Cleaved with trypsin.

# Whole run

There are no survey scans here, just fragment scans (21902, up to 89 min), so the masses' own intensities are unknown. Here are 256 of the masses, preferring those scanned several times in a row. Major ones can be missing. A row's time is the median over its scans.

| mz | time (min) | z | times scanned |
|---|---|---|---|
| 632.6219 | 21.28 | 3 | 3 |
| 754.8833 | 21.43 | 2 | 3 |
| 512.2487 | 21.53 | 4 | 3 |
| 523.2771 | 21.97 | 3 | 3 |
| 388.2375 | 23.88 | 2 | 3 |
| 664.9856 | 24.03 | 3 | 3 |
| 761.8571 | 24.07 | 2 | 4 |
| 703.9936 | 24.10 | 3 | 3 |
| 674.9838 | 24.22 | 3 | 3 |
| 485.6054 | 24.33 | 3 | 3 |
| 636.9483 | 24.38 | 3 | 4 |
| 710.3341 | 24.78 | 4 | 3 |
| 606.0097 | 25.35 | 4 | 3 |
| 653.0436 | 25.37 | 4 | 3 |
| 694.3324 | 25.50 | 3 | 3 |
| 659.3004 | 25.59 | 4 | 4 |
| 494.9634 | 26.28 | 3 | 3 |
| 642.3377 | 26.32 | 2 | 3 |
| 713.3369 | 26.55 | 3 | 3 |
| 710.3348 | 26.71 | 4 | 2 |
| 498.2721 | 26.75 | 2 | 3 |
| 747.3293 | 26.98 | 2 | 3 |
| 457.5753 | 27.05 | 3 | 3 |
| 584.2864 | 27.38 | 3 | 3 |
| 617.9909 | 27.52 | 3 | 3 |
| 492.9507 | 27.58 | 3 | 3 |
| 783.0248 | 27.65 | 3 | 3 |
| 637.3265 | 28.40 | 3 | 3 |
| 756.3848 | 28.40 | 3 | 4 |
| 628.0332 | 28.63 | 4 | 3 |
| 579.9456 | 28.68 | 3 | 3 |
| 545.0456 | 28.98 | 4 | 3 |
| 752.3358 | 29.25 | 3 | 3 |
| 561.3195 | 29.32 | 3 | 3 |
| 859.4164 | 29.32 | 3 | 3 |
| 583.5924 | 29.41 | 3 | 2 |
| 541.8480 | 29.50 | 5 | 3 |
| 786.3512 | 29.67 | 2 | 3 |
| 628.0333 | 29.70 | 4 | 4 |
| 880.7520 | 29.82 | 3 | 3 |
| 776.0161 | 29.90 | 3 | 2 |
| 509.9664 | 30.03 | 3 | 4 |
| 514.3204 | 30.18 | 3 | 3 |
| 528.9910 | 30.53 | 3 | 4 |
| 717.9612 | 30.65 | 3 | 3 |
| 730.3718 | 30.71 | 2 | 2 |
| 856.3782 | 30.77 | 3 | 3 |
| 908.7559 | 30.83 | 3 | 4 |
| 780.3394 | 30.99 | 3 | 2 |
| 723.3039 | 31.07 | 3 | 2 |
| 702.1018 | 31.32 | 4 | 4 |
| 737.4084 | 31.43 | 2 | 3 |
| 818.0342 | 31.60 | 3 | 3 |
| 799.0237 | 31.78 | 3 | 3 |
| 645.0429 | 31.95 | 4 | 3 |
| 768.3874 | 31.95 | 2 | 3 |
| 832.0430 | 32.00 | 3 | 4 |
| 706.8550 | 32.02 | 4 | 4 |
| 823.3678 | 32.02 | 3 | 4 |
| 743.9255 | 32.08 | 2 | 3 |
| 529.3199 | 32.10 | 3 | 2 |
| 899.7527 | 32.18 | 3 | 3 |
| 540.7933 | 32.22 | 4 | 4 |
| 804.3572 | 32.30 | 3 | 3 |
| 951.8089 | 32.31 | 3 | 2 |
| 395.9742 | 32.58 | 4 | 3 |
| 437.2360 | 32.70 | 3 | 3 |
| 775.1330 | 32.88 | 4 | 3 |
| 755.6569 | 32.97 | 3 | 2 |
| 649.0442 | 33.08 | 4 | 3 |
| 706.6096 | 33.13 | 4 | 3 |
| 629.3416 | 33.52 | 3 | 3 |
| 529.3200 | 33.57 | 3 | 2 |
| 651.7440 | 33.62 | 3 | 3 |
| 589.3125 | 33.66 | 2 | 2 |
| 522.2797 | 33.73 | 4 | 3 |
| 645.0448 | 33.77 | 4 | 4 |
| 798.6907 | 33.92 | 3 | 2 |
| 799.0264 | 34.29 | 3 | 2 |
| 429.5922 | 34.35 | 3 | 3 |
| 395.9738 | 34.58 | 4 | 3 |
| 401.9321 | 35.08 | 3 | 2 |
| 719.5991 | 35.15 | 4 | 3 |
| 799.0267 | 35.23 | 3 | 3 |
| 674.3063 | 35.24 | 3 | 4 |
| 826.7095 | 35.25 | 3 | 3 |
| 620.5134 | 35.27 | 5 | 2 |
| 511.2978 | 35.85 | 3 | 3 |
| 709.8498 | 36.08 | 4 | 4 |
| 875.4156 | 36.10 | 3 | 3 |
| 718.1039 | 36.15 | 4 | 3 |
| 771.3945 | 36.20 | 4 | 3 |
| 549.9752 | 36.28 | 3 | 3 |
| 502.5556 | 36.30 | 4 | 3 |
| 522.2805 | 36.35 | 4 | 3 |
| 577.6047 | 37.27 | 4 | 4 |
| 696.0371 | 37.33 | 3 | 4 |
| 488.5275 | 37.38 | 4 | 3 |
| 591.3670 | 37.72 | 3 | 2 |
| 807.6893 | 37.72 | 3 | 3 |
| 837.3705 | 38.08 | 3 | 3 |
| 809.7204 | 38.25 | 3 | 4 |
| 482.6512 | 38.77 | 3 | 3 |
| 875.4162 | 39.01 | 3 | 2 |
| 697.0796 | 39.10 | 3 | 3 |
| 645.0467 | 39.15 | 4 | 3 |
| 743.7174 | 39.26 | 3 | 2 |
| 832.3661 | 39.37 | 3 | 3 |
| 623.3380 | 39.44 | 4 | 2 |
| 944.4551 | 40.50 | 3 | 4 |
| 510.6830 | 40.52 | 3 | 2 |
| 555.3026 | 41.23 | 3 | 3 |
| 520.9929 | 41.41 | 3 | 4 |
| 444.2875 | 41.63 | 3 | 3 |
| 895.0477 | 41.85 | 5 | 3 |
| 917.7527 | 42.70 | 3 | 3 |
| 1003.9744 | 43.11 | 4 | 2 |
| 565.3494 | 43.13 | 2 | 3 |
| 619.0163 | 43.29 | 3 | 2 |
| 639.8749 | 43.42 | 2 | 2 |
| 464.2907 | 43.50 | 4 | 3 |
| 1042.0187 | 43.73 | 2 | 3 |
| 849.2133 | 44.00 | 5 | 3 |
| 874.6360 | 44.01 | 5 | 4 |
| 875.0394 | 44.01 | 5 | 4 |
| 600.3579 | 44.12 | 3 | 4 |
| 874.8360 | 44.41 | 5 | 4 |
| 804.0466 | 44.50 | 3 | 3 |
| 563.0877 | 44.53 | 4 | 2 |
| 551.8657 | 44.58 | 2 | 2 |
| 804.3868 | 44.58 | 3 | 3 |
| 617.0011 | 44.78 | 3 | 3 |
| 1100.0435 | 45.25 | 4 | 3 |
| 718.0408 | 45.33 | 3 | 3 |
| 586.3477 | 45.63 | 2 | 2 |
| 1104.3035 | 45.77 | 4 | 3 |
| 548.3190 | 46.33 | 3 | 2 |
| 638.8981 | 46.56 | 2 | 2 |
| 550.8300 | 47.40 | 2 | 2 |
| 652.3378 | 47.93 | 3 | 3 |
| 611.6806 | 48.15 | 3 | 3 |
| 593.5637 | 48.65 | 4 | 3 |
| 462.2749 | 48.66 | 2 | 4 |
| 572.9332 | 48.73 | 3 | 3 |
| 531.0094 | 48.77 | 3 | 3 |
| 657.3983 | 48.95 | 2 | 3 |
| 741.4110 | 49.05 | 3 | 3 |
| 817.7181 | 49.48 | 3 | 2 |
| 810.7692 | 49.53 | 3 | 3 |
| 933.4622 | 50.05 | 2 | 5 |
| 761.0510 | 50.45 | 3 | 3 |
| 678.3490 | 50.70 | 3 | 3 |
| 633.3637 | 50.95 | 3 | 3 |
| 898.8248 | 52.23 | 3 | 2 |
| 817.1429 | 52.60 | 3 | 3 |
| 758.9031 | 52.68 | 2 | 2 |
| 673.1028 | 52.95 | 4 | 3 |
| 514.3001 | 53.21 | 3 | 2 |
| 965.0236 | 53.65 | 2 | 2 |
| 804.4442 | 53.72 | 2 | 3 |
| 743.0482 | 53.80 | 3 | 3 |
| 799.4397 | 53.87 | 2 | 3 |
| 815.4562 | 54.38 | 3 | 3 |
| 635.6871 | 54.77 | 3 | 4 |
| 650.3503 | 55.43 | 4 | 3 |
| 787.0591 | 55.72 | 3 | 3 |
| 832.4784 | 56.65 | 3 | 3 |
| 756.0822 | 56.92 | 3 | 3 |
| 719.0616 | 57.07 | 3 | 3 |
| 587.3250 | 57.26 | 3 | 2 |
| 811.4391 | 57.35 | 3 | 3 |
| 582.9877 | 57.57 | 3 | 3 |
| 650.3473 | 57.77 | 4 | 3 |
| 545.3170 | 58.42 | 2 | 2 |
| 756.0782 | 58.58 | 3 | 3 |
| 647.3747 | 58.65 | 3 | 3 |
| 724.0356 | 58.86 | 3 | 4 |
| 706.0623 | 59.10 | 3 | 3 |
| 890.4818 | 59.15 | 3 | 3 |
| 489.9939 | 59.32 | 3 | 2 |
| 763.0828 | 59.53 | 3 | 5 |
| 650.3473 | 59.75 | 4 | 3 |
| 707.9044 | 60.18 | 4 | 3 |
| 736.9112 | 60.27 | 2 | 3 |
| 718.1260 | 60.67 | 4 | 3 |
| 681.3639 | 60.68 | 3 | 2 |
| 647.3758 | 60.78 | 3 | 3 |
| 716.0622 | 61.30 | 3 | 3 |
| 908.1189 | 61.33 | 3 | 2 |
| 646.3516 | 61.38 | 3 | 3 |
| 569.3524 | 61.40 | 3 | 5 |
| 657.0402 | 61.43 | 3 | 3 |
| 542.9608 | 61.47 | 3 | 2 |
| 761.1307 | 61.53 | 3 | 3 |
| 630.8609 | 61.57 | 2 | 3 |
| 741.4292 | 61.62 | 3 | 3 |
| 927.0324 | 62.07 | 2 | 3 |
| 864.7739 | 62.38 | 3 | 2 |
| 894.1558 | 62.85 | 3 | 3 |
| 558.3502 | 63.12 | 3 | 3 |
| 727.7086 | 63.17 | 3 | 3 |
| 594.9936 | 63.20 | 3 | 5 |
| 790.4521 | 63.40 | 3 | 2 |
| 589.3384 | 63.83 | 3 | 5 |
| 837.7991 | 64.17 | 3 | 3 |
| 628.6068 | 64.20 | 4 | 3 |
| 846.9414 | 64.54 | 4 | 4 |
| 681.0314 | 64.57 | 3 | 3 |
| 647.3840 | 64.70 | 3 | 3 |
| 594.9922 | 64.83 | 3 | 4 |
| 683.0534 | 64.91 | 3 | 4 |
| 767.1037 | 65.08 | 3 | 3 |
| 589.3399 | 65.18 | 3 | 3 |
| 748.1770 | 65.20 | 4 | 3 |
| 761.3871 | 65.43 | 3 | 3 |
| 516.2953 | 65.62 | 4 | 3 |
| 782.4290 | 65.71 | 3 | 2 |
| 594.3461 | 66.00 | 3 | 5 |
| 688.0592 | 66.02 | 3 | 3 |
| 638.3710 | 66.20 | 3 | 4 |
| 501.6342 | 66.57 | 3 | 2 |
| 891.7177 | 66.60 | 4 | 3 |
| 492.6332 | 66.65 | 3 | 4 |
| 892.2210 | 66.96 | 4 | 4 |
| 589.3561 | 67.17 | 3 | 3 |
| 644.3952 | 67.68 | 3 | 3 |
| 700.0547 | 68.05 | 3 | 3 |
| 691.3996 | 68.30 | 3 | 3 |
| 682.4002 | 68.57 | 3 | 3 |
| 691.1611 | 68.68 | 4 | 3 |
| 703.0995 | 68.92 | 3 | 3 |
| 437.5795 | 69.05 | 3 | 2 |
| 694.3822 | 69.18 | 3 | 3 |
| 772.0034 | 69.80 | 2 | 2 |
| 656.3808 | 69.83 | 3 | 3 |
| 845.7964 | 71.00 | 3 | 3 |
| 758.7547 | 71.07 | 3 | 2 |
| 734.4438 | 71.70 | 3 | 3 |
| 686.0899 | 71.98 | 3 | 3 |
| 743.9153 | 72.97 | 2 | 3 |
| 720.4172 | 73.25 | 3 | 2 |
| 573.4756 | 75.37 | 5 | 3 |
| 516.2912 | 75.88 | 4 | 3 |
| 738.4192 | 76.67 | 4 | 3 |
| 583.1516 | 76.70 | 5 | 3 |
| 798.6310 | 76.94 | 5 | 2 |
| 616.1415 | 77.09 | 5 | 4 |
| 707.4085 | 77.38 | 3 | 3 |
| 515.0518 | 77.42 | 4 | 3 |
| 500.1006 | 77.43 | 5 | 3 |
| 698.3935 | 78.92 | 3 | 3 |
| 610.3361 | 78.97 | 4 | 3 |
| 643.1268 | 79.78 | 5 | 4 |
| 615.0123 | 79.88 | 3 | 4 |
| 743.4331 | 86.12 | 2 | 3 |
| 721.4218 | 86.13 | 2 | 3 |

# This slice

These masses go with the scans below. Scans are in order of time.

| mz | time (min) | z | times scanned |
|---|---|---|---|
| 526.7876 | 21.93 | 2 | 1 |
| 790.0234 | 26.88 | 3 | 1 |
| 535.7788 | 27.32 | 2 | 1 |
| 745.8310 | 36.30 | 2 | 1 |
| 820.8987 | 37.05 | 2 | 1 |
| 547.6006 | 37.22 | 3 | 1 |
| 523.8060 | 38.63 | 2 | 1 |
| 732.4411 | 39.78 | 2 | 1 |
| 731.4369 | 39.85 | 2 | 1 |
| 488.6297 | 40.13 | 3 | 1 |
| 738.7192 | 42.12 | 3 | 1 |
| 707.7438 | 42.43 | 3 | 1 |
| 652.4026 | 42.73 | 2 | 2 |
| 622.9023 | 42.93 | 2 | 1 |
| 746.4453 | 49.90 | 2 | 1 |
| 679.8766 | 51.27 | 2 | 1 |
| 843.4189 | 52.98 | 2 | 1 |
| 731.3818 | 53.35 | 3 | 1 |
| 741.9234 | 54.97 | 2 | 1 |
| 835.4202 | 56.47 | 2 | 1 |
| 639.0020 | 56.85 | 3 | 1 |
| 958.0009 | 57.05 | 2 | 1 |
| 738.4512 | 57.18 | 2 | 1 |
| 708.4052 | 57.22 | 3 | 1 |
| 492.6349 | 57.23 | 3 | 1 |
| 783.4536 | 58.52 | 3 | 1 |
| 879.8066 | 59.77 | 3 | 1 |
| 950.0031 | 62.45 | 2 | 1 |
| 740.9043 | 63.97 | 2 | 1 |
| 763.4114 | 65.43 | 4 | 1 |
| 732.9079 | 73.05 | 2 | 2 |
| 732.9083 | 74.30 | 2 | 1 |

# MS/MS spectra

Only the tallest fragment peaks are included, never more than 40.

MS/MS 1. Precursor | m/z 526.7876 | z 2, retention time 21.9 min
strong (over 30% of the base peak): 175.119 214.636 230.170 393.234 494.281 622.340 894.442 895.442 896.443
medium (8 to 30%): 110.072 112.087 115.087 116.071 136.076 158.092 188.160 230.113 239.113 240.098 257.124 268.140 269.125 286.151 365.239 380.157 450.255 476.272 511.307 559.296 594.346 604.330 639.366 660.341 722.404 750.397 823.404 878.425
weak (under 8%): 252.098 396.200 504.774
Best hit: (tmt)-TYQQAGR (prob. 0.50); alternatively (tmt)-YTQQAGR (prob. 0.35)
The order of two neighbouring residues is in doubt.
Assignments, taking the likeliest candidate:
  112.087 immonium R-NH3
  136.076 immonium Y
  158.092 y_1-NH3
  175.119 y_1
  230.170 cleaved tag
  257.124 internal-QAG
  286.151 y_3-NH3
  476.272 b_2-H2O
  494.281 b_2
  559.296 y_5
  594.346 a_3
  604.330 b_3-H2O
  622.340 b_3
  722.404 a_4
  750.397 b_4

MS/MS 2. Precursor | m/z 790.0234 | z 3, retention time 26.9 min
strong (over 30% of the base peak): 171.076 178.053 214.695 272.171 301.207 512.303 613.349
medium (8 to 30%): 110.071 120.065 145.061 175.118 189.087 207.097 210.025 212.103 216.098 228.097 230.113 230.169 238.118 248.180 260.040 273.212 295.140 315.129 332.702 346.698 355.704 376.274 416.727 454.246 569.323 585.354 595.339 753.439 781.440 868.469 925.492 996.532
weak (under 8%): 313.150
Best hit: (tmt)-APNTPASGANGDGSM(ox)SQTQSGST (prob. 0.90)
Assignments:
  120.065 y_1
  145.061 internal-SG
  189.087 y_2-H2O
  207.097 y_2
  212.103 internal-PN
  216.098 internal-NT
  230.113 internal-QT
  230.169 cleaved tag
  273.212 a_1
  295.140 internal-PNT-H2O
  301.207 b_1
  313.150 internal-PNT
  512.303 b_3
  585.354 a_4
  595.339 b_4-H2O
  613.349 b_4
  753.439 a_6
  781.440 b_6
  868.469 b_7
  925.492 b_8
  996.532 b_9

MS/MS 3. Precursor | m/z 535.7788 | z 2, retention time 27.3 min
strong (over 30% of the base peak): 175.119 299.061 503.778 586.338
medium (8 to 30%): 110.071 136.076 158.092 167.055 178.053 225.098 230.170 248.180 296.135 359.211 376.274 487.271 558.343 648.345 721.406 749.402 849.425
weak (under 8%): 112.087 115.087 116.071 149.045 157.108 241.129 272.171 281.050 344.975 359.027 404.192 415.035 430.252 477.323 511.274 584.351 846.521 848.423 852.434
Best hit: (tmt)-EAGVYM(ox)R (prob. 0.99)
Assignments:
  112.087 immonium R-NH3
  136.076 immonium Y
  157.108 y_1-H2O
  158.092 y_1-NH3
  175.119 y_1
  230.170 cleaved tag
  359.211 b_1
  430.252 b_2
  487.271 b_3
  503.778 prec-CH4SO^2+
  558.343 a_4
  586.338 b_4
  648.345 y_6-CH4SO
  721.406 a_5
  749.402 b_5

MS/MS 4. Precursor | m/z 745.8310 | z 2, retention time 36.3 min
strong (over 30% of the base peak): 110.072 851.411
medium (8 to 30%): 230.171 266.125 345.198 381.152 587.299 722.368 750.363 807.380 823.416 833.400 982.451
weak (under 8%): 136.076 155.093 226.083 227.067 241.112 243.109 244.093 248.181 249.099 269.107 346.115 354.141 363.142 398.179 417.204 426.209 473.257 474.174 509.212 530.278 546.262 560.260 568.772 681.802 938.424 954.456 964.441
Best hit: no peptide assigned

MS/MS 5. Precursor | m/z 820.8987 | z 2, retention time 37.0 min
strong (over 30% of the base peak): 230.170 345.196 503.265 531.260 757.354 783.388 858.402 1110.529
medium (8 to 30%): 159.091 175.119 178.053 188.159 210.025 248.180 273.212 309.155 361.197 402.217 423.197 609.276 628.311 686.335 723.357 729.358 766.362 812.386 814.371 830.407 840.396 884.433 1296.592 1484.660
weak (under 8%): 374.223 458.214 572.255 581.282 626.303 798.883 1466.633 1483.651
Best hit: (tmt)-DGEPETPPNNWR (prob. 0.99)
Assignments:
  159.091 immonium W
  175.119 y_1
  230.170 cleaved tag
  309.155 internal-PPN
  345.196 b_1
  361.197 y_2
  374.223 a_2
  402.217 b_2
  423.197 internal-PPNN
  458.214 y_3-NH3
  503.265 a_3
  531.260 b_3
  572.255 y_4-NH3
  609.276 internal-PPNNW
  628.311 b_4
  686.335 y_5
  729.358 a_5
  757.354 b_5
  766.362 y_6-NH3
  783.388 y_6
  812.386 prec-NH3^2+
  830.407 a_6
  840.396 b_6-H2O
  858.402 b_6
  884.433 y_7
  1110.529 y_9
  1296.592 y_11

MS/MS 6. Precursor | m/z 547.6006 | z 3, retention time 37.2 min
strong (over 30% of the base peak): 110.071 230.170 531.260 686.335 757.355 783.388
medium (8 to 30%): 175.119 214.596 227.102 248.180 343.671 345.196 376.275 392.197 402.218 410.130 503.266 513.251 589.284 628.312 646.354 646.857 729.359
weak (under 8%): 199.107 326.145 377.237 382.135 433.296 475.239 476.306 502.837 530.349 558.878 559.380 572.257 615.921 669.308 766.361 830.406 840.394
Same neutral mass as scan 5, at another charge and at about the same time. The peaks in common include scan 5's b_1, b_2, b_3, b_4, b_5, y_1, y_5 and y_6.
Best hit: (tmt)-DGEPETPPNNWR (prob. 0.99)
Assignments:
  175.119 y_1
  199.107 internal-TP
  227.102 internal-EP
  230.170 cleaved tag
  326.145 internal-PNN
  343.671 y_5^2+
  345.196 b_1
  392.197 y_6^2+
  402.218 b_2
  475.239 y_3
  503.266 a_3
  513.251 b_3-H2O
  531.260 b_3
  572.257 y_4-NH3
  589.284 y_4
  628.312 b_4
  669.308 y_5-NH3
  686.335 y_5
  729.359 a_5
  757.355 b_5
  766.361 y_6-NH3
  783.388 y_6
  840.394 b_6-H2O

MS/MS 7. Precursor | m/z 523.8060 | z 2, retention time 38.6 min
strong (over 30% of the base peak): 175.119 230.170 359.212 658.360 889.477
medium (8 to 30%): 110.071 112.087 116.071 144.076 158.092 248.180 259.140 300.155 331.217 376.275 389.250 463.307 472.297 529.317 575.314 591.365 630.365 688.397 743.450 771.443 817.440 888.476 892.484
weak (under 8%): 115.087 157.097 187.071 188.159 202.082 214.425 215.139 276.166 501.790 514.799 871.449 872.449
Best hit: (tmt)-ELGEITR (prob. 0.99)
Assignments:
  112.087 immonium R-NH3
  158.092 y_1-NH3
  175.119 y_1
  187.071 internal-GE
  215.139 internal-IT
  230.170 cleaved tag
  259.140 y_2-NH3
  276.166 y_2
  300.155 internal-LGE
  331.217 a_1
  359.212 b_1
  389.250 y_3
  472.297 b_2
  514.799 prec-H2O^2+
  529.317 b_3
  575.314 y_5
  630.365 a_4
  658.360 b_4
  688.397 y_6
  743.450 a_5
  771.443 b_5

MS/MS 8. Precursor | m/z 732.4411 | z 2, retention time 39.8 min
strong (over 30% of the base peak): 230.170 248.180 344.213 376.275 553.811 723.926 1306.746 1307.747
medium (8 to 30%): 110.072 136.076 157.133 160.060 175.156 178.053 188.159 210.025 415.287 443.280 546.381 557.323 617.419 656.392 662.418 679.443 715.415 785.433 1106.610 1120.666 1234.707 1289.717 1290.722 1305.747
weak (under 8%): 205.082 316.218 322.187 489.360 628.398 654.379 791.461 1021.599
Best hit: (tmt)-NVNVEFRK(tmt) (prob. 0.99)
Assignments:
  230.170 cleaved tag
  316.218 a_1
  344.213 b_1
  376.275 y_1
  415.287 a_2
  443.280 b_2
  557.323 b_3
  628.398 a_4
  656.392 b_4
  662.418 y_3-NH3
  679.443 y_3
  723.926 prec-NH3^2+
  785.433 b_5
  791.461 y_4-NH3
  1021.599 y_6
  1120.666 y_7

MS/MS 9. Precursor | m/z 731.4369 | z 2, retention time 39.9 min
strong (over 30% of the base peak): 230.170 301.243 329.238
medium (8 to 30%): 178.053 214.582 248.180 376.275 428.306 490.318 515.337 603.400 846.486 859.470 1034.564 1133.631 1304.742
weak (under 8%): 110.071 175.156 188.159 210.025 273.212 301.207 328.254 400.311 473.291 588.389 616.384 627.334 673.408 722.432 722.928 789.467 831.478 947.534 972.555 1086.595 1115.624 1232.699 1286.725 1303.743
Best hit: (tmt)-VVSTGGELNK(tmt) (prob. 0.99)
Assignments:
  230.170 cleaved tag
  301.243 a_1
  329.238 b_1
  376.275 y_1
  400.311 a_2
  428.306 b_2
  473.291 y_2-NH3
  490.318 y_2
  515.337 b_3
  588.389 a_4
  603.400 y_3
  616.384 b_4
  673.408 b_5
  722.432 prec-H2O^2+
  722.928 prec-NH3^2+
  789.467 y_5
  831.478 a_7
  846.486 y_6
  859.470 b_7
  947.534 y_7
  972.555 b_8
  1034.564 y_8
  1086.595 b_9
  1115.624 y_9-H2O
  1133.631 y_9

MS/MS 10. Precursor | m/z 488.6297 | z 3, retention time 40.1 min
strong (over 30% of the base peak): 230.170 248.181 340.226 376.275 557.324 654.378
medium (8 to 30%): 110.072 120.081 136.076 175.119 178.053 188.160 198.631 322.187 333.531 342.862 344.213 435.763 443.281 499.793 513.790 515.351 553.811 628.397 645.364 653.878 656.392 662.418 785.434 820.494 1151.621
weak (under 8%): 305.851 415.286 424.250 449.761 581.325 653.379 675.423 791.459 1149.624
The same neutral mass as scan 8, in a different charge state and at about the same time. Shared peaks include that scan's b_1, b_2, b_3, b_4, b_5 and y_1.
Best hit: (tmt)-NVNVEFRK(tmt) (prob. 0.99)
Assignments:
  120.081 immonium F
  230.170 cleaved tag
  340.226 y_3^2+
  344.213 b_1
  376.275 y_1
  415.286 a_2
  443.281 b_2
  515.351 y_2-NH3
  557.324 b_3
  628.397 a_4
  656.392 b_4
  662.418 y_3-NH3
  785.434 b_5
  791.459 y_4-NH3

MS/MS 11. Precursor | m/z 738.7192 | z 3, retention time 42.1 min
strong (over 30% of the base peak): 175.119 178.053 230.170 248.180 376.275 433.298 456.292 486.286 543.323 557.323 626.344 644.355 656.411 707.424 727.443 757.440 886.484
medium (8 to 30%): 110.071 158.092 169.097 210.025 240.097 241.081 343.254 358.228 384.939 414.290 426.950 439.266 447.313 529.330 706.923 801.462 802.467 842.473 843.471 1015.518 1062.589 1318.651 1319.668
Best hit: (tmt)-QQASLEEQNNDALSPAIR selected as M+1 (prob. 0.99)
Assignments:
  158.092 y_1-NH3
  169.097 internal-PA
  175.119 y_1
  230.170 cleaved tag
  358.228 b_1
  439.266 y_4-NH3
  456.292 y_4
  486.286 b_2
  529.330 a_3
  543.323 y_5
  557.323 b_3
  626.344 b_4-H2O
  644.355 b_4
  656.411 y_6
  727.443 y_7
  757.440 b_5
  842.473 y_8
  843.471 y_8 isotope
  886.484 b_6
  1015.518 b_7

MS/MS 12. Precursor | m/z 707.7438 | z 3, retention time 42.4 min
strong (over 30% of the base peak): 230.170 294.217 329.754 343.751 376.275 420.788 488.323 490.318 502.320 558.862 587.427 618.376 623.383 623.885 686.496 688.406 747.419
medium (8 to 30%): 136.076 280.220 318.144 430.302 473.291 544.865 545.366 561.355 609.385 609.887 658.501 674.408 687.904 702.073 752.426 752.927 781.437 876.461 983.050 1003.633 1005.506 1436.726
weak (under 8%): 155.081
Best hit: (tmt)-K(tmt)VPGYLEEEGANK(tmt) (prob. 0.99)
Assignments:
  136.076 immonium Y
  155.081 internal-PG
  230.170 cleaved tag
  294.217 b_1^2+
  318.144 internal-PGY
  343.751 b_2^2+
  376.275 y_1
  420.788 b_4^2+
  473.291 y_2-NH3
  490.318 y_2
  502.320 b_5^2+
  558.862 b_6^2+
  561.355 y_3
  587.427 b_1
  618.376 y_4
  623.383 b_7^2+
  623.885 b_7^2+ isotope
  658.501 a_2
  686.496 b_2
  687.904 b_8^2+
  688.406 b_8^2+ isotope
  702.073 prec-NH3^3+
  747.419 y_5
  752.426 b_9^2+
  752.927 b_9^2+ isotope
  876.461 y_6
  1003.633 b_5
  1005.506 y_7

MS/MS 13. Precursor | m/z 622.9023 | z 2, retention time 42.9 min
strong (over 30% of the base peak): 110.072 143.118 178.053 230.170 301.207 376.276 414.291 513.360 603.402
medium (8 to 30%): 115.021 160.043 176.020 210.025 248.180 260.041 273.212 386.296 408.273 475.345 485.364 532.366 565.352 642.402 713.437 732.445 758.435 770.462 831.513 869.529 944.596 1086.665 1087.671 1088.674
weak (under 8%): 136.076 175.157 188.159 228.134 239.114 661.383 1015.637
Best hit: (tmt)-ALVEAGVK(tmt) (prob. 0.99)
Assignments:
  228.134 internal-AGV
  230.170 cleaved tag
  273.212 a_1
  301.207 b_1
  376.276 y_1
  386.296 a_2
  414.291 b_2
  475.345 y_2
  485.364 a_3
  513.360 b_3
  532.366 y_3
  603.402 y_4
  642.402 b_4
  713.437 b_5
  732.445 y_5
  770.462 b_6
  831.513 y_6
  869.529 b_7
  944.596 y_7

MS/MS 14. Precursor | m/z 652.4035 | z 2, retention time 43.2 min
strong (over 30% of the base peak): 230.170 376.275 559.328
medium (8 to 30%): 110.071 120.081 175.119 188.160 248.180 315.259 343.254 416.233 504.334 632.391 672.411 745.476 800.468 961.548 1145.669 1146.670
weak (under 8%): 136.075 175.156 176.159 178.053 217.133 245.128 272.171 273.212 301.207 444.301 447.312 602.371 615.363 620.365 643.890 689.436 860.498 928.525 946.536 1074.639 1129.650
Best hit: (tmt)-LTDLQQK(tmt) (prob. 0.99)
Assignments:
  230.170 cleaved tag
  315.259 a_1
  343.254 b_1
  376.275 y_1
  444.301 b_2
  504.334 y_2
  559.328 b_3
  615.363 y_3-NH3
  632.391 y_3
  643.890 prec-NH3^2+
  672.411 b_4
  745.476 y_4
  800.468 b_5
  860.498 y_5
  928.525 b_6
  961.548 y_6

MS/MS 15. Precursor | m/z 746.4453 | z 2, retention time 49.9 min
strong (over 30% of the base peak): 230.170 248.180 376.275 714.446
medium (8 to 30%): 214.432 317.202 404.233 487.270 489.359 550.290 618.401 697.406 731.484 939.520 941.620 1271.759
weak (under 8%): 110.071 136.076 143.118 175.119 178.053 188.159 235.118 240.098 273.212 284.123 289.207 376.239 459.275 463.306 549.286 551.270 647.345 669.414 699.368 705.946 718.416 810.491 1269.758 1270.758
Best hit: (tmt)-SSM(ox)PIIELK(tmt) (prob. 0.99)
Assignments:
  230.170 cleaved tag
  289.207 a_1
  317.202 b_1
  376.239 a_2
  376.275 y_1
  404.233 b_2
  487.270 b_3-CH4SO
  489.359 y_2
  551.270 b_3
  618.401 y_3
  697.406 b_5-CH4SO
  714.446 prec-CH4SO^2+
  731.484 y_4
  810.491 b_6-CH4SO
  941.620 y_6

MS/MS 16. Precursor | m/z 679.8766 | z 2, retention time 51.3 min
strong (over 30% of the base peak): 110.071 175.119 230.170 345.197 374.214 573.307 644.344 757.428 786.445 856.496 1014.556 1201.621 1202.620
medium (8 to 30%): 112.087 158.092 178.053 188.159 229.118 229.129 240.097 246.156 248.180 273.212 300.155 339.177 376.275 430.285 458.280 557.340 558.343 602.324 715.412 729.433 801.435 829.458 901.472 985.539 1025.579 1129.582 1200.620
Best hit: (tmt)-DIDALVEQAR (prob. 0.99)
Assignments:
  112.087 immonium R-NH3
  158.092 y_1-NH3
  175.119 y_1
  229.118 internal-ID
  229.129 y_2-NH3
  230.170 cleaved tag
  246.156 y_2
  300.155 internal-IDA
  345.197 b_1
  374.214 y_3
  430.285 a_2
  458.280 b_2
  573.307 b_3
  602.324 y_5
  644.344 b_4
  715.412 y_6
  729.433 a_5
  757.428 b_5
  786.445 y_7
  856.496 b_6
  901.472 y_8
  985.539 b_7
  1014.556 y_9

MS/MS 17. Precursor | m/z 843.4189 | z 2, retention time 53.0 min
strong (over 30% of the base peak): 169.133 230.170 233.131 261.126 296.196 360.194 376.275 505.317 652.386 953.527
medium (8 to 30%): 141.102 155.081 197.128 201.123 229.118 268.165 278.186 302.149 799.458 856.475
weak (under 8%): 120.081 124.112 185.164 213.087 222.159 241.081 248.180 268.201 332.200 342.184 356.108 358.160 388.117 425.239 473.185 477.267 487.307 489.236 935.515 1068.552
Best hit: M(ox)LVEEDPGFFEK(tmt) (prob. 0.99)
Assignments:
  120.081 immonium F
  155.081 internal-PG
  197.128 b_2-CH4SO
  201.123 internal-VE-CO
  213.087 internal-DP
  229.118 internal-VE
  230.170 cleaved tag
  233.131 a_2
  261.126 b_2
  296.196 b_3-CH4SO
  302.149 internal-PGF
  332.200 a_3
  342.184 b_3-H2O
  358.160 internal-VEE
  360.194 b_3
  376.275 y_1
  425.239 b_4-CH4SO
  473.185 internal-VEED
  477.267 y_6^2+
  487.307 y_2-H2O
  489.236 b_4
  505.317 y_2
  652.386 y_3
  799.458 y_4
  856.475 y_5
  935.515 y_6-H2O
  953.527 y_6
  1068.552 y_7

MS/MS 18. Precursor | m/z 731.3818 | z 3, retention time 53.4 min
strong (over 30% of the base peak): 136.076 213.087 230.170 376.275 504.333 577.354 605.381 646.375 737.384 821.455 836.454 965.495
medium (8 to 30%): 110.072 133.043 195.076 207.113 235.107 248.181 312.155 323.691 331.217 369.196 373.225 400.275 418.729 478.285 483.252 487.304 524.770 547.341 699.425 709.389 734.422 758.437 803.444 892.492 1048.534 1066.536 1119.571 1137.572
Best hit: (tmt)-TFVC(cam)VETAYASETQK(tmt) (prob. 0.99)
Assignments:
  133.043 immonium C(cam)
  136.076 immonium Y
  207.113 internal-AY-CO
  230.170 cleaved tag
  235.107 internal-AY
  331.217 b_1
  376.275 y_1
  478.285 b_2
  487.304 y_2-NH3
  504.333 y_2
  577.354 b_3
  605.381 y_3
  709.389 a_4
  734.422 y_4
  737.384 b_4
  803.444 y_5-H2O
  821.455 y_5
  836.454 b_5
  892.492 y_6
  965.495 b_6
  1048.534 b_7-H2O
  1066.536 b_7
  1119.571 b_8-H2O
  1137.572 b_8

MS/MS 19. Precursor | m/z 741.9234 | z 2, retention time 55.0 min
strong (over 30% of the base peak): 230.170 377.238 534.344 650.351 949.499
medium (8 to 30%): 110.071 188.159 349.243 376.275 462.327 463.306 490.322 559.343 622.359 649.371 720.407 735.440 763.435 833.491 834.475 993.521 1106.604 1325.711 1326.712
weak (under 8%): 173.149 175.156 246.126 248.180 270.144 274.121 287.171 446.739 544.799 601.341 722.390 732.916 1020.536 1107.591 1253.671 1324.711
Best hit: (tmt)-FIC(cam)IADASK(tmt) (prob. 0.99)
Assignments:
  230.170 cleaved tag
  246.126 internal-IC(cam)-CO
  274.121 internal-IC(cam)
  349.243 a_1
  376.275 y_1
  377.238 b_1
  462.327 a_2
  463.306 y_2
  490.322 b_2
  534.344 y_3
  544.799 y_8-H2O^2+
  622.359 a_3
  649.371 y_4
  650.351 b_3
  720.407 y_5
  732.916 prec-H2O^2+
  735.440 a_4
  763.435 b_4
  833.491 y_6
  834.475 b_5
  949.499 b_6
  993.521 y_7
  1020.536 b_7
  1106.604 y_8

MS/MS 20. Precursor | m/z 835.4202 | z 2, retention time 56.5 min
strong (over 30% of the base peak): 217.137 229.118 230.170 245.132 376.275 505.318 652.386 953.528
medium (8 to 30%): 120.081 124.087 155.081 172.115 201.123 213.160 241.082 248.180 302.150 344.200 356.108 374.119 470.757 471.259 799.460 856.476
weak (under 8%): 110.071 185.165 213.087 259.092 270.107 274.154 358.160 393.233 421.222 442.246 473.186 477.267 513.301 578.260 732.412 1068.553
Relative to scan 17, this peptide measures about 16.00 Da lighter. Shared peaks include that scan's y_1, y_2, y_3, y_4, y_5, y_6, y_6^2+ and y_7. Moved by the same mass: that scan's b_2 to 245.132, b_3 to 344.200.
Best hit: MLVEEDPGFFEK(tmt) (prob. 0.99)
Assignments:
  120.081 immonium F
  155.081 internal-PG
  185.165 internal-LV-CO
  201.123 internal-VE-CO
  213.087 internal-DP
  213.160 internal-LV
  217.137 a_2
  229.118 internal-VE
  230.170 cleaved tag
  241.082 internal-EE-H2O
  245.132 b_2
  259.092 internal-EE
  270.107 internal-DPG
  302.150 internal-PGF
  344.200 b_3
  356.108 internal-EED-H2O
  358.160 internal-VEE
  374.119 internal-EED
  376.275 y_1
  473.186 internal-VEED
  477.267 y_6^2+
  505.318 y_2
  578.260 internal-PGFFE
  652.386 y_3
  799.460 y_4
  856.476 y_5
  953.528 y_6
  1068.553 y_7

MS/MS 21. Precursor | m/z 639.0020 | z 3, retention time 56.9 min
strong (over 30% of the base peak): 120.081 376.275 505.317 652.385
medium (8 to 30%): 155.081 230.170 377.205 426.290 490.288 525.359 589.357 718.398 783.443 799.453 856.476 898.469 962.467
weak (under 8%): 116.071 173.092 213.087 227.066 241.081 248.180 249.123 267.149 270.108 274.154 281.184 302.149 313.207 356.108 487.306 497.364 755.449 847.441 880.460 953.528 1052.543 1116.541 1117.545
Against scan 17, the neutral mass is about 229.16 Da heavier. Recurring here: that scan's y_1, y_2, y_3, y_4, y_5 and y_6. Moved by the same mass: scan 17's b_2 to 490.288, b_3 to 589.357, b_4 to 718.398.
Best hit: (tmt)-M(ox)LVEEDPGFFEK(tmt) (prob. 0.99)
Assignments:
  120.081 immonium F
  155.081 internal-PG
  213.087 internal-DP
  230.170 cleaved tag
  270.108 internal-DPG
  302.149 internal-PGF
  376.275 y_1
  377.205 b_1
  426.290 b_2-CH4SO
  487.306 y_2-H2O
  490.288 b_2
  505.317 y_2
  525.359 b_3-CH4SO
  589.357 b_3
  652.385 y_3
  718.398 b_4
  783.443 b_5-CH4SO
  799.453 y_4
  847.441 b_5
  856.476 y_5
  898.469 b_6-CH4SO
  953.528 y_6
  962.467 b_6
  1052.543 b_8-CH4SO
  1116.541 b_8
  1117.545 b_8 isotope

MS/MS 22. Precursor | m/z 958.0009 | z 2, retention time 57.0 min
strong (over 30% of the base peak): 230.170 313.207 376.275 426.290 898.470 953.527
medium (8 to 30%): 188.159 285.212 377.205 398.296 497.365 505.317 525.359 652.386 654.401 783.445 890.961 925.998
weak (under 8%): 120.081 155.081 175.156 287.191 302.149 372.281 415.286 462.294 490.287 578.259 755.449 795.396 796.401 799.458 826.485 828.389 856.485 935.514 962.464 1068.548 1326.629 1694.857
The same neutral mass as scan 21, in a different charge state and at about the same time. The peaks in common include scan 21's b_2, b_6, y_1, y_2, y_3, y_4, y_5 and y_6.
Best hit: (tmt)-M(ox)LVEEDPGFFEK(tmt) (prob. 0.99)
Assignments:
  120.081 immonium F
  230.170 cleaved tag
  302.149 internal-PGF
  376.275 y_1
  377.205 b_1
  426.290 b_2-CH4SO
  462.294 a_2
  490.287 b_2
  505.317 y_2
  525.359 b_3-CH4SO
  578.259 internal-PGFFE
  652.386 y_3
  654.401 b_4-CH4SO
  783.445 b_5-CH4SO
  799.458 y_4
  856.485 y_5
  898.470 b_6-CH4SO
  925.998 prec-CH4SO^2+
  935.514 y_6-H2O
  953.527 y_6
  962.464 b_6
  1068.548 y_7
  1326.629 y_9

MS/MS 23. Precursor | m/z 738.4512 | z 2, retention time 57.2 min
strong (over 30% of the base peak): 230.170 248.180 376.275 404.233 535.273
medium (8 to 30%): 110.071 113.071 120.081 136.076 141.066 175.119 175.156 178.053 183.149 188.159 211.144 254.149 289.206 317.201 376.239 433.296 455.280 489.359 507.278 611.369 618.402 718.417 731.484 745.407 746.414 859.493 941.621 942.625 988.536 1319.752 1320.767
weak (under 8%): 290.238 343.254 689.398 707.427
Against scan 15, this peptide measures about 15.99 Da lighter. Recurring here: that scan's b_1, b_2, y_1, y_2, y_3, y_4 and y_6. Moved by the same mass: scan 15's b_3 to 535.273.
Best hit: (tmt)-SSMPIIELK(tmt) (prob. 0.99)
Assignments:
  230.170 cleaved tag
  289.206 a_1
  317.201 b_1
  376.239 a_2
  376.275 y_1
  404.233 b_2
  489.359 y_2
  507.278 a_3
  535.273 b_3
  618.402 y_3
  731.484 y_4
  745.407 b_5
  941.621 y_6

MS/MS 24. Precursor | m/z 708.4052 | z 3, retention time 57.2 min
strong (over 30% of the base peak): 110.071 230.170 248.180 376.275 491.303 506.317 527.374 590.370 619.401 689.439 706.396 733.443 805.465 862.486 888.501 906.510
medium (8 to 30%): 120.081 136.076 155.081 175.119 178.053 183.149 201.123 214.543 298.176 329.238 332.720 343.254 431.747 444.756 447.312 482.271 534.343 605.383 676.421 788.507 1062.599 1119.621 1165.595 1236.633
Best hit: (tmt)-YIINETSDAVVVVDK(tmt) (prob. 0.98)
Assignments:
  136.076 immonium Y
  230.170 cleaved tag
  376.275 y_1
  491.303 y_2
  506.317 b_2
  590.370 y_3
  619.401 b_3
  689.439 y_4
  733.443 b_4
  788.507 y_5
  862.486 b_5
  1165.595 b_8
  1236.633 b_9

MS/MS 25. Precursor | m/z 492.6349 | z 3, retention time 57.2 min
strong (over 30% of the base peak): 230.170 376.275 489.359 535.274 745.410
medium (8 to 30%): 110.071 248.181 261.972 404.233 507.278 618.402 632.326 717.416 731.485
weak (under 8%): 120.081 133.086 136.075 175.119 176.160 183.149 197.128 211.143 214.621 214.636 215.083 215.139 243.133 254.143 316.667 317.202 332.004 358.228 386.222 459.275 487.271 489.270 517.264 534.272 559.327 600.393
The same neutral mass as scan 23, in a different charge state and at about the same time. Recurring here: scan 23's b_1, b_2, b_3, b_5, y_1, y_2, y_3 and y_4.
Best hit: (tmt)-SSMPIIELK(tmt) (prob. 0.99)
Assignments:
  183.149 internal-PI-CO
  211.143 internal-PI
  215.139 internal-IE-CO
  230.170 cleaved tag
  243.133 internal-IE
  317.202 b_1
  358.228 y_7^3+
  376.275 y_1
  386.222 b_2-H2O
  404.233 b_2
  489.359 y_2
  507.278 a_3
  517.264 b_3-H2O
  535.274 b_3
  600.393 y_3-H2O
  618.402 y_3
  632.326 b_4
  717.416 a_5
  731.485 y_4
  745.410 b_5

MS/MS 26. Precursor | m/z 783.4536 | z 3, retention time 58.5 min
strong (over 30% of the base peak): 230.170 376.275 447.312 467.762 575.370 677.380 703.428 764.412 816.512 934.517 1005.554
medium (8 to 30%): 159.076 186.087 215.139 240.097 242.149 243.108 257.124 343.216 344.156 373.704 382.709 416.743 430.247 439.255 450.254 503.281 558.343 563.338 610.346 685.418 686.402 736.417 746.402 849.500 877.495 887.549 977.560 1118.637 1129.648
Best hit: (tmt)-GYINSLGALTGGQALQQAK(tmt) (prob. 0.90)
Assignments:
  159.076 internal-TG
  186.087 internal-GQ
  215.139 internal-LT
  230.170 cleaved tag
  242.149 internal-LQ
  243.108 internal-GGQ
  257.124 internal-QQ
  344.156 internal-TGGQ
  376.275 y_1
  447.312 y_2
  450.254 b_2
  558.343 y_3-NH3
  563.338 b_3
  575.370 y_3
  677.380 b_4
  685.418 y_4-H2O
  686.402 y_4-NH3
  703.428 y_4
  736.417 y_13^2+
  746.402 b_5-H2O
  764.412 b_5
  816.512 y_5
  849.500 a_6
  877.495 b_6
  887.549 y_6
  934.517 b_7
  977.560 a_8
  1005.554 b_8
  1118.637 b_9
  1129.648 y_9

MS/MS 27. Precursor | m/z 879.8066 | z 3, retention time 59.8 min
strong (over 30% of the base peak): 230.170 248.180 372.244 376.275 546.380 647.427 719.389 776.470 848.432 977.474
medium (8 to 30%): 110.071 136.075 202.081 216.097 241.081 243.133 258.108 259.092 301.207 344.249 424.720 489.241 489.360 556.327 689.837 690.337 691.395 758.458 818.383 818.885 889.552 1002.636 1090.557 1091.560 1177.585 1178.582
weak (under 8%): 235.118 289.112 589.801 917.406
Best hit: (tmt)-AAPSYEELSNSQELLETGIK(tmt) (prob. 0.99)
Assignments:
  136.075 immonium Y
  202.081 internal-SN
  216.097 internal-SQ
  230.170 cleaved tag
  241.081 internal-EE-H2O
  243.133 internal-EL
  258.108 internal-QE
  259.092 internal-EE
  289.112 internal-SNS
  301.207 b_1
  344.249 a_2
  372.244 b_2
  376.275 y_1
  489.360 y_2
  546.380 y_3
  556.327 b_4
  647.427 y_4
  691.395 a_5
  719.389 b_5
  758.458 y_5-H2O
  776.470 y_5
  848.432 b_6
  889.552 y_6
  977.474 b_7
  1002.636 y_7
  1090.557 b_8
  1091.560 b_8 isotope
  1177.585 b_9
  1178.582 b_9 isotope

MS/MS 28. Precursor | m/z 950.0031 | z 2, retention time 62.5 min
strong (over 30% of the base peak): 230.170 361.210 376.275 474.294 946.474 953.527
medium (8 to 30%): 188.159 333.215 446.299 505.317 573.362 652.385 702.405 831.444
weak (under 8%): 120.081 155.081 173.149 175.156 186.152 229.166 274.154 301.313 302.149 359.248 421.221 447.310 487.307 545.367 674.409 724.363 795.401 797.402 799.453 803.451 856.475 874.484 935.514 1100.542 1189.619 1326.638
Compared with scan 20, the neutral mass is about 229.17 Da heavier. The peaks in common include scan 20's y_1, y_2, y_3, y_4, y_5 and y_6. Moved by the same mass: that scan's b_2 to 474.294, b_3 to 573.362.
Best hit: (tmt)-MLVEEDPGFFEK(tmt) (prob. 0.99)
Assignments:
  120.081 immonium F
  155.081 internal-PG
  230.170 cleaved tag
  302.149 internal-PGF
  333.215 a_1
  359.248 y_1-NH3
  361.210 b_1
  376.275 y_1
  446.299 a_2
  474.294 b_2
  487.307 y_2-H2O
  505.317 y_2
  545.367 a_3
  573.362 b_3
  652.385 y_3
  674.409 a_4
  702.405 b_4
  799.453 y_4
  803.451 a_5
  831.444 b_5
  856.475 y_5
  935.514 y_6-H2O
  946.474 b_6
  953.527 y_6
  1100.542 b_8
  1326.638 y_9

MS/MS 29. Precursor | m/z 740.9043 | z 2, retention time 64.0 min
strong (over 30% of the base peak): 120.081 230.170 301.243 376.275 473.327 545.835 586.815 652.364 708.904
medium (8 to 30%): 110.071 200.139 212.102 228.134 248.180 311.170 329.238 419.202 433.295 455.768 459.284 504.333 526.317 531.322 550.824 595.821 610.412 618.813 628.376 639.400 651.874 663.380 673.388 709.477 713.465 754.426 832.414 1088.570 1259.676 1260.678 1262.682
Best hit: (tmt)-VM(ox)NLDRFDLL (prob. 0.90)
Assignments:
  120.081 immonium F
  230.170 cleaved tag
  301.243 a_1
  329.238 b_1
  526.317 b_3-CH4SO
  618.813 b_8^2+
  639.400 b_4-CH4SO
  663.380 y_5
  708.904 prec-CH4SO^2+
  754.426 b_5-CH4SO
  1088.570 y_9-CH4SO

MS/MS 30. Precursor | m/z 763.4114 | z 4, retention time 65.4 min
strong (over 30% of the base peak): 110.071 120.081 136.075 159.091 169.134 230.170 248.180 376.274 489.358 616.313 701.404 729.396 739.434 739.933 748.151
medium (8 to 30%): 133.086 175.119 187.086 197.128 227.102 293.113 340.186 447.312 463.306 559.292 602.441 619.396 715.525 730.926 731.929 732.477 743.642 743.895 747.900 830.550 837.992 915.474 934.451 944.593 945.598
Best hit: (tmt)-AEEGIWM(ox)TDVPVPELGHNDLLIK(tmt) (prob. 0.99)
Assignments:
  110.071 immonium H
  159.091 immonium W
  169.134 internal-VP-CO
  197.128 internal-VP
  227.102 internal-PE
  230.170 cleaved tag
  340.186 internal-PEL
  376.274 y_1
  489.358 y_2
  559.292 b_3
  602.441 y_3
  616.313 b_4
  701.404 a_5
  715.525 y_4
  729.396 b_5
  739.434 y_11^2+
  739.933 y_11^2+ isotope
  830.550 y_5
  915.474 b_6
  944.593 y_6

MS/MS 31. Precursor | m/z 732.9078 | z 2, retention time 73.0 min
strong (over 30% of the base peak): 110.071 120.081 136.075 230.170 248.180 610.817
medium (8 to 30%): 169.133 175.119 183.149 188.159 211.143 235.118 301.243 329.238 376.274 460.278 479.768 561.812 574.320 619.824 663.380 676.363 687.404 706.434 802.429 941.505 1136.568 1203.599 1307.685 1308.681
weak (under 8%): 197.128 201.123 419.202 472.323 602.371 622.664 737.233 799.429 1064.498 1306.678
Against scan 29, this peptide measures about 15.99 Da lighter. The peaks in common include scan 29's b_1 and y_5. Moved by the same mass, divided by the ion's charge: scan 29's b_8^2+ to 610.817.
Best hit: (tmt)-VMNLDRFDLL (prob. 0.99)
Assignments:
  120.081 immonium F
  230.170 cleaved tag
  301.243 a_1
  329.238 b_1
  419.202 internal-DRF
  460.278 b_2
  479.768 b_6^2+
  574.320 b_3
  610.817 b_8^2+
  663.380 y_5
  687.404 b_4
  802.429 b_5
  941.505 b_6-NH3
  1136.568 y_9
  1203.599 b_8-NH3

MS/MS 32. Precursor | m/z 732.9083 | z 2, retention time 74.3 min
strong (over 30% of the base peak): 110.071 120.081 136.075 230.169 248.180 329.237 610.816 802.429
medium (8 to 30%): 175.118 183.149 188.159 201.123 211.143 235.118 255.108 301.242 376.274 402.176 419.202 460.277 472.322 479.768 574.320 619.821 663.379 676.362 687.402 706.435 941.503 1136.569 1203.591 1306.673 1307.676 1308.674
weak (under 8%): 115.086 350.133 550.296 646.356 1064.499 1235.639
The same precursor as scan 31. The peaks in common include that scan's b_2, b_3, b_4, b_5, b_6^2+, b_8^2+, y_5 and y_9.
Best hit: (tmt)-VMNLDRFDLL (prob. 0.99)
Assignments:
  120.081 immonium F
  230.169 cleaved tag
  301.242 a_1
  329.237 b_1
  419.202 internal-DRF
  460.277 b_2
  479.768 b_6^2+
  574.320 b_3
  610.816 b_8^2+
  646.356 y_5-NH3
  663.379 y_5
  687.402 b_4
  802.429 b_5
  941.503 b_6-NH3
  1136.569 y_9
  1203.591 b_8-NH3

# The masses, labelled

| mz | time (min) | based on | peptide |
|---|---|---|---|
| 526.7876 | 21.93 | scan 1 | (tmt)-TYQQAGR (uncertain) |
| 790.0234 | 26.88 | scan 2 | (tmt)-APNTPASGANGDGSM(ox)SQTQSGST |
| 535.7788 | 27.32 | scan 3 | (tmt)-EAGVYM(ox)R |
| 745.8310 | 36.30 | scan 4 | no label |
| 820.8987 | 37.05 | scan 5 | (tmt)-DGEPETPPNNWR |
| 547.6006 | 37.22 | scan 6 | (tmt)-DGEPETPPNNWR |
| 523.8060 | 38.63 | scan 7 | (tmt)-ELGEITR |
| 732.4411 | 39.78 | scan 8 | (tmt)-NVNVEFRK(tmt) |
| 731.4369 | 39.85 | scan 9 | (tmt)-VVSTGGELNK(tmt) |
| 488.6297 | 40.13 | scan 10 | (tmt)-NVNVEFRK(tmt) |
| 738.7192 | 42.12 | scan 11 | (tmt)-QQASLEEQNNDALSPAIR selected as M+1 |
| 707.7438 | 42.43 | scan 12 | (tmt)-K(tmt)VPGYLEEEGANK(tmt) |
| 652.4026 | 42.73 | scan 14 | (tmt)-LTDLQQK(tmt) |
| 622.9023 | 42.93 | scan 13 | (tmt)-ALVEAGVK(tmt) |
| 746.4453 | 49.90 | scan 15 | (tmt)-SSM(ox)PIIELK(tmt) |
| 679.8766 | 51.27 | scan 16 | (tmt)-DIDALVEQAR |
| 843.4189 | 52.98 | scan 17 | M(ox)LVEEDPGFFEK(tmt) |
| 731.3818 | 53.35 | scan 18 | (tmt)-TFVC(cam)VETAYASETQK(tmt) |
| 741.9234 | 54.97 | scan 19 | (tmt)-FIC(cam)IADASK(tmt) |
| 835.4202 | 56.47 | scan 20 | MLVEEDPGFFEK(tmt) |
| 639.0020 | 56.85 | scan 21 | (tmt)-M(ox)LVEEDPGFFEK(tmt) |
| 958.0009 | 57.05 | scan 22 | (tmt)-M(ox)LVEEDPGFFEK(tmt) |
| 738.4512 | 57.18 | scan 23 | (tmt)-SSMPIIELK(tmt) |
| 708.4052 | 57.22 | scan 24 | (tmt)-YIINETSDAVVVVDK(tmt) |
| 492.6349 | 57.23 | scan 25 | (tmt)-SSMPIIELK(tmt) |
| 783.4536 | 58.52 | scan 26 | (tmt)-GYINSLGALTGGQALQQAK(tmt) |
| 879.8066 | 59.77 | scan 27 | (tmt)-AAPSYEELSNSQELLETGIK(tmt) |
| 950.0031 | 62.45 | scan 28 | (tmt)-MLVEEDPGFFEK(tmt) |
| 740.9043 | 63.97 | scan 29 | (tmt)-VM(ox)NLDRFDLL |
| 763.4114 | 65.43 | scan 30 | (tmt)-AEEGIWM(ox)TDVPVPELGHNDLLIK(tmt) |
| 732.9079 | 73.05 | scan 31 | (tmt)-VMNLDRFDLL |
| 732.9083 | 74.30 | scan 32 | (tmt)-VMNLDRFDLL |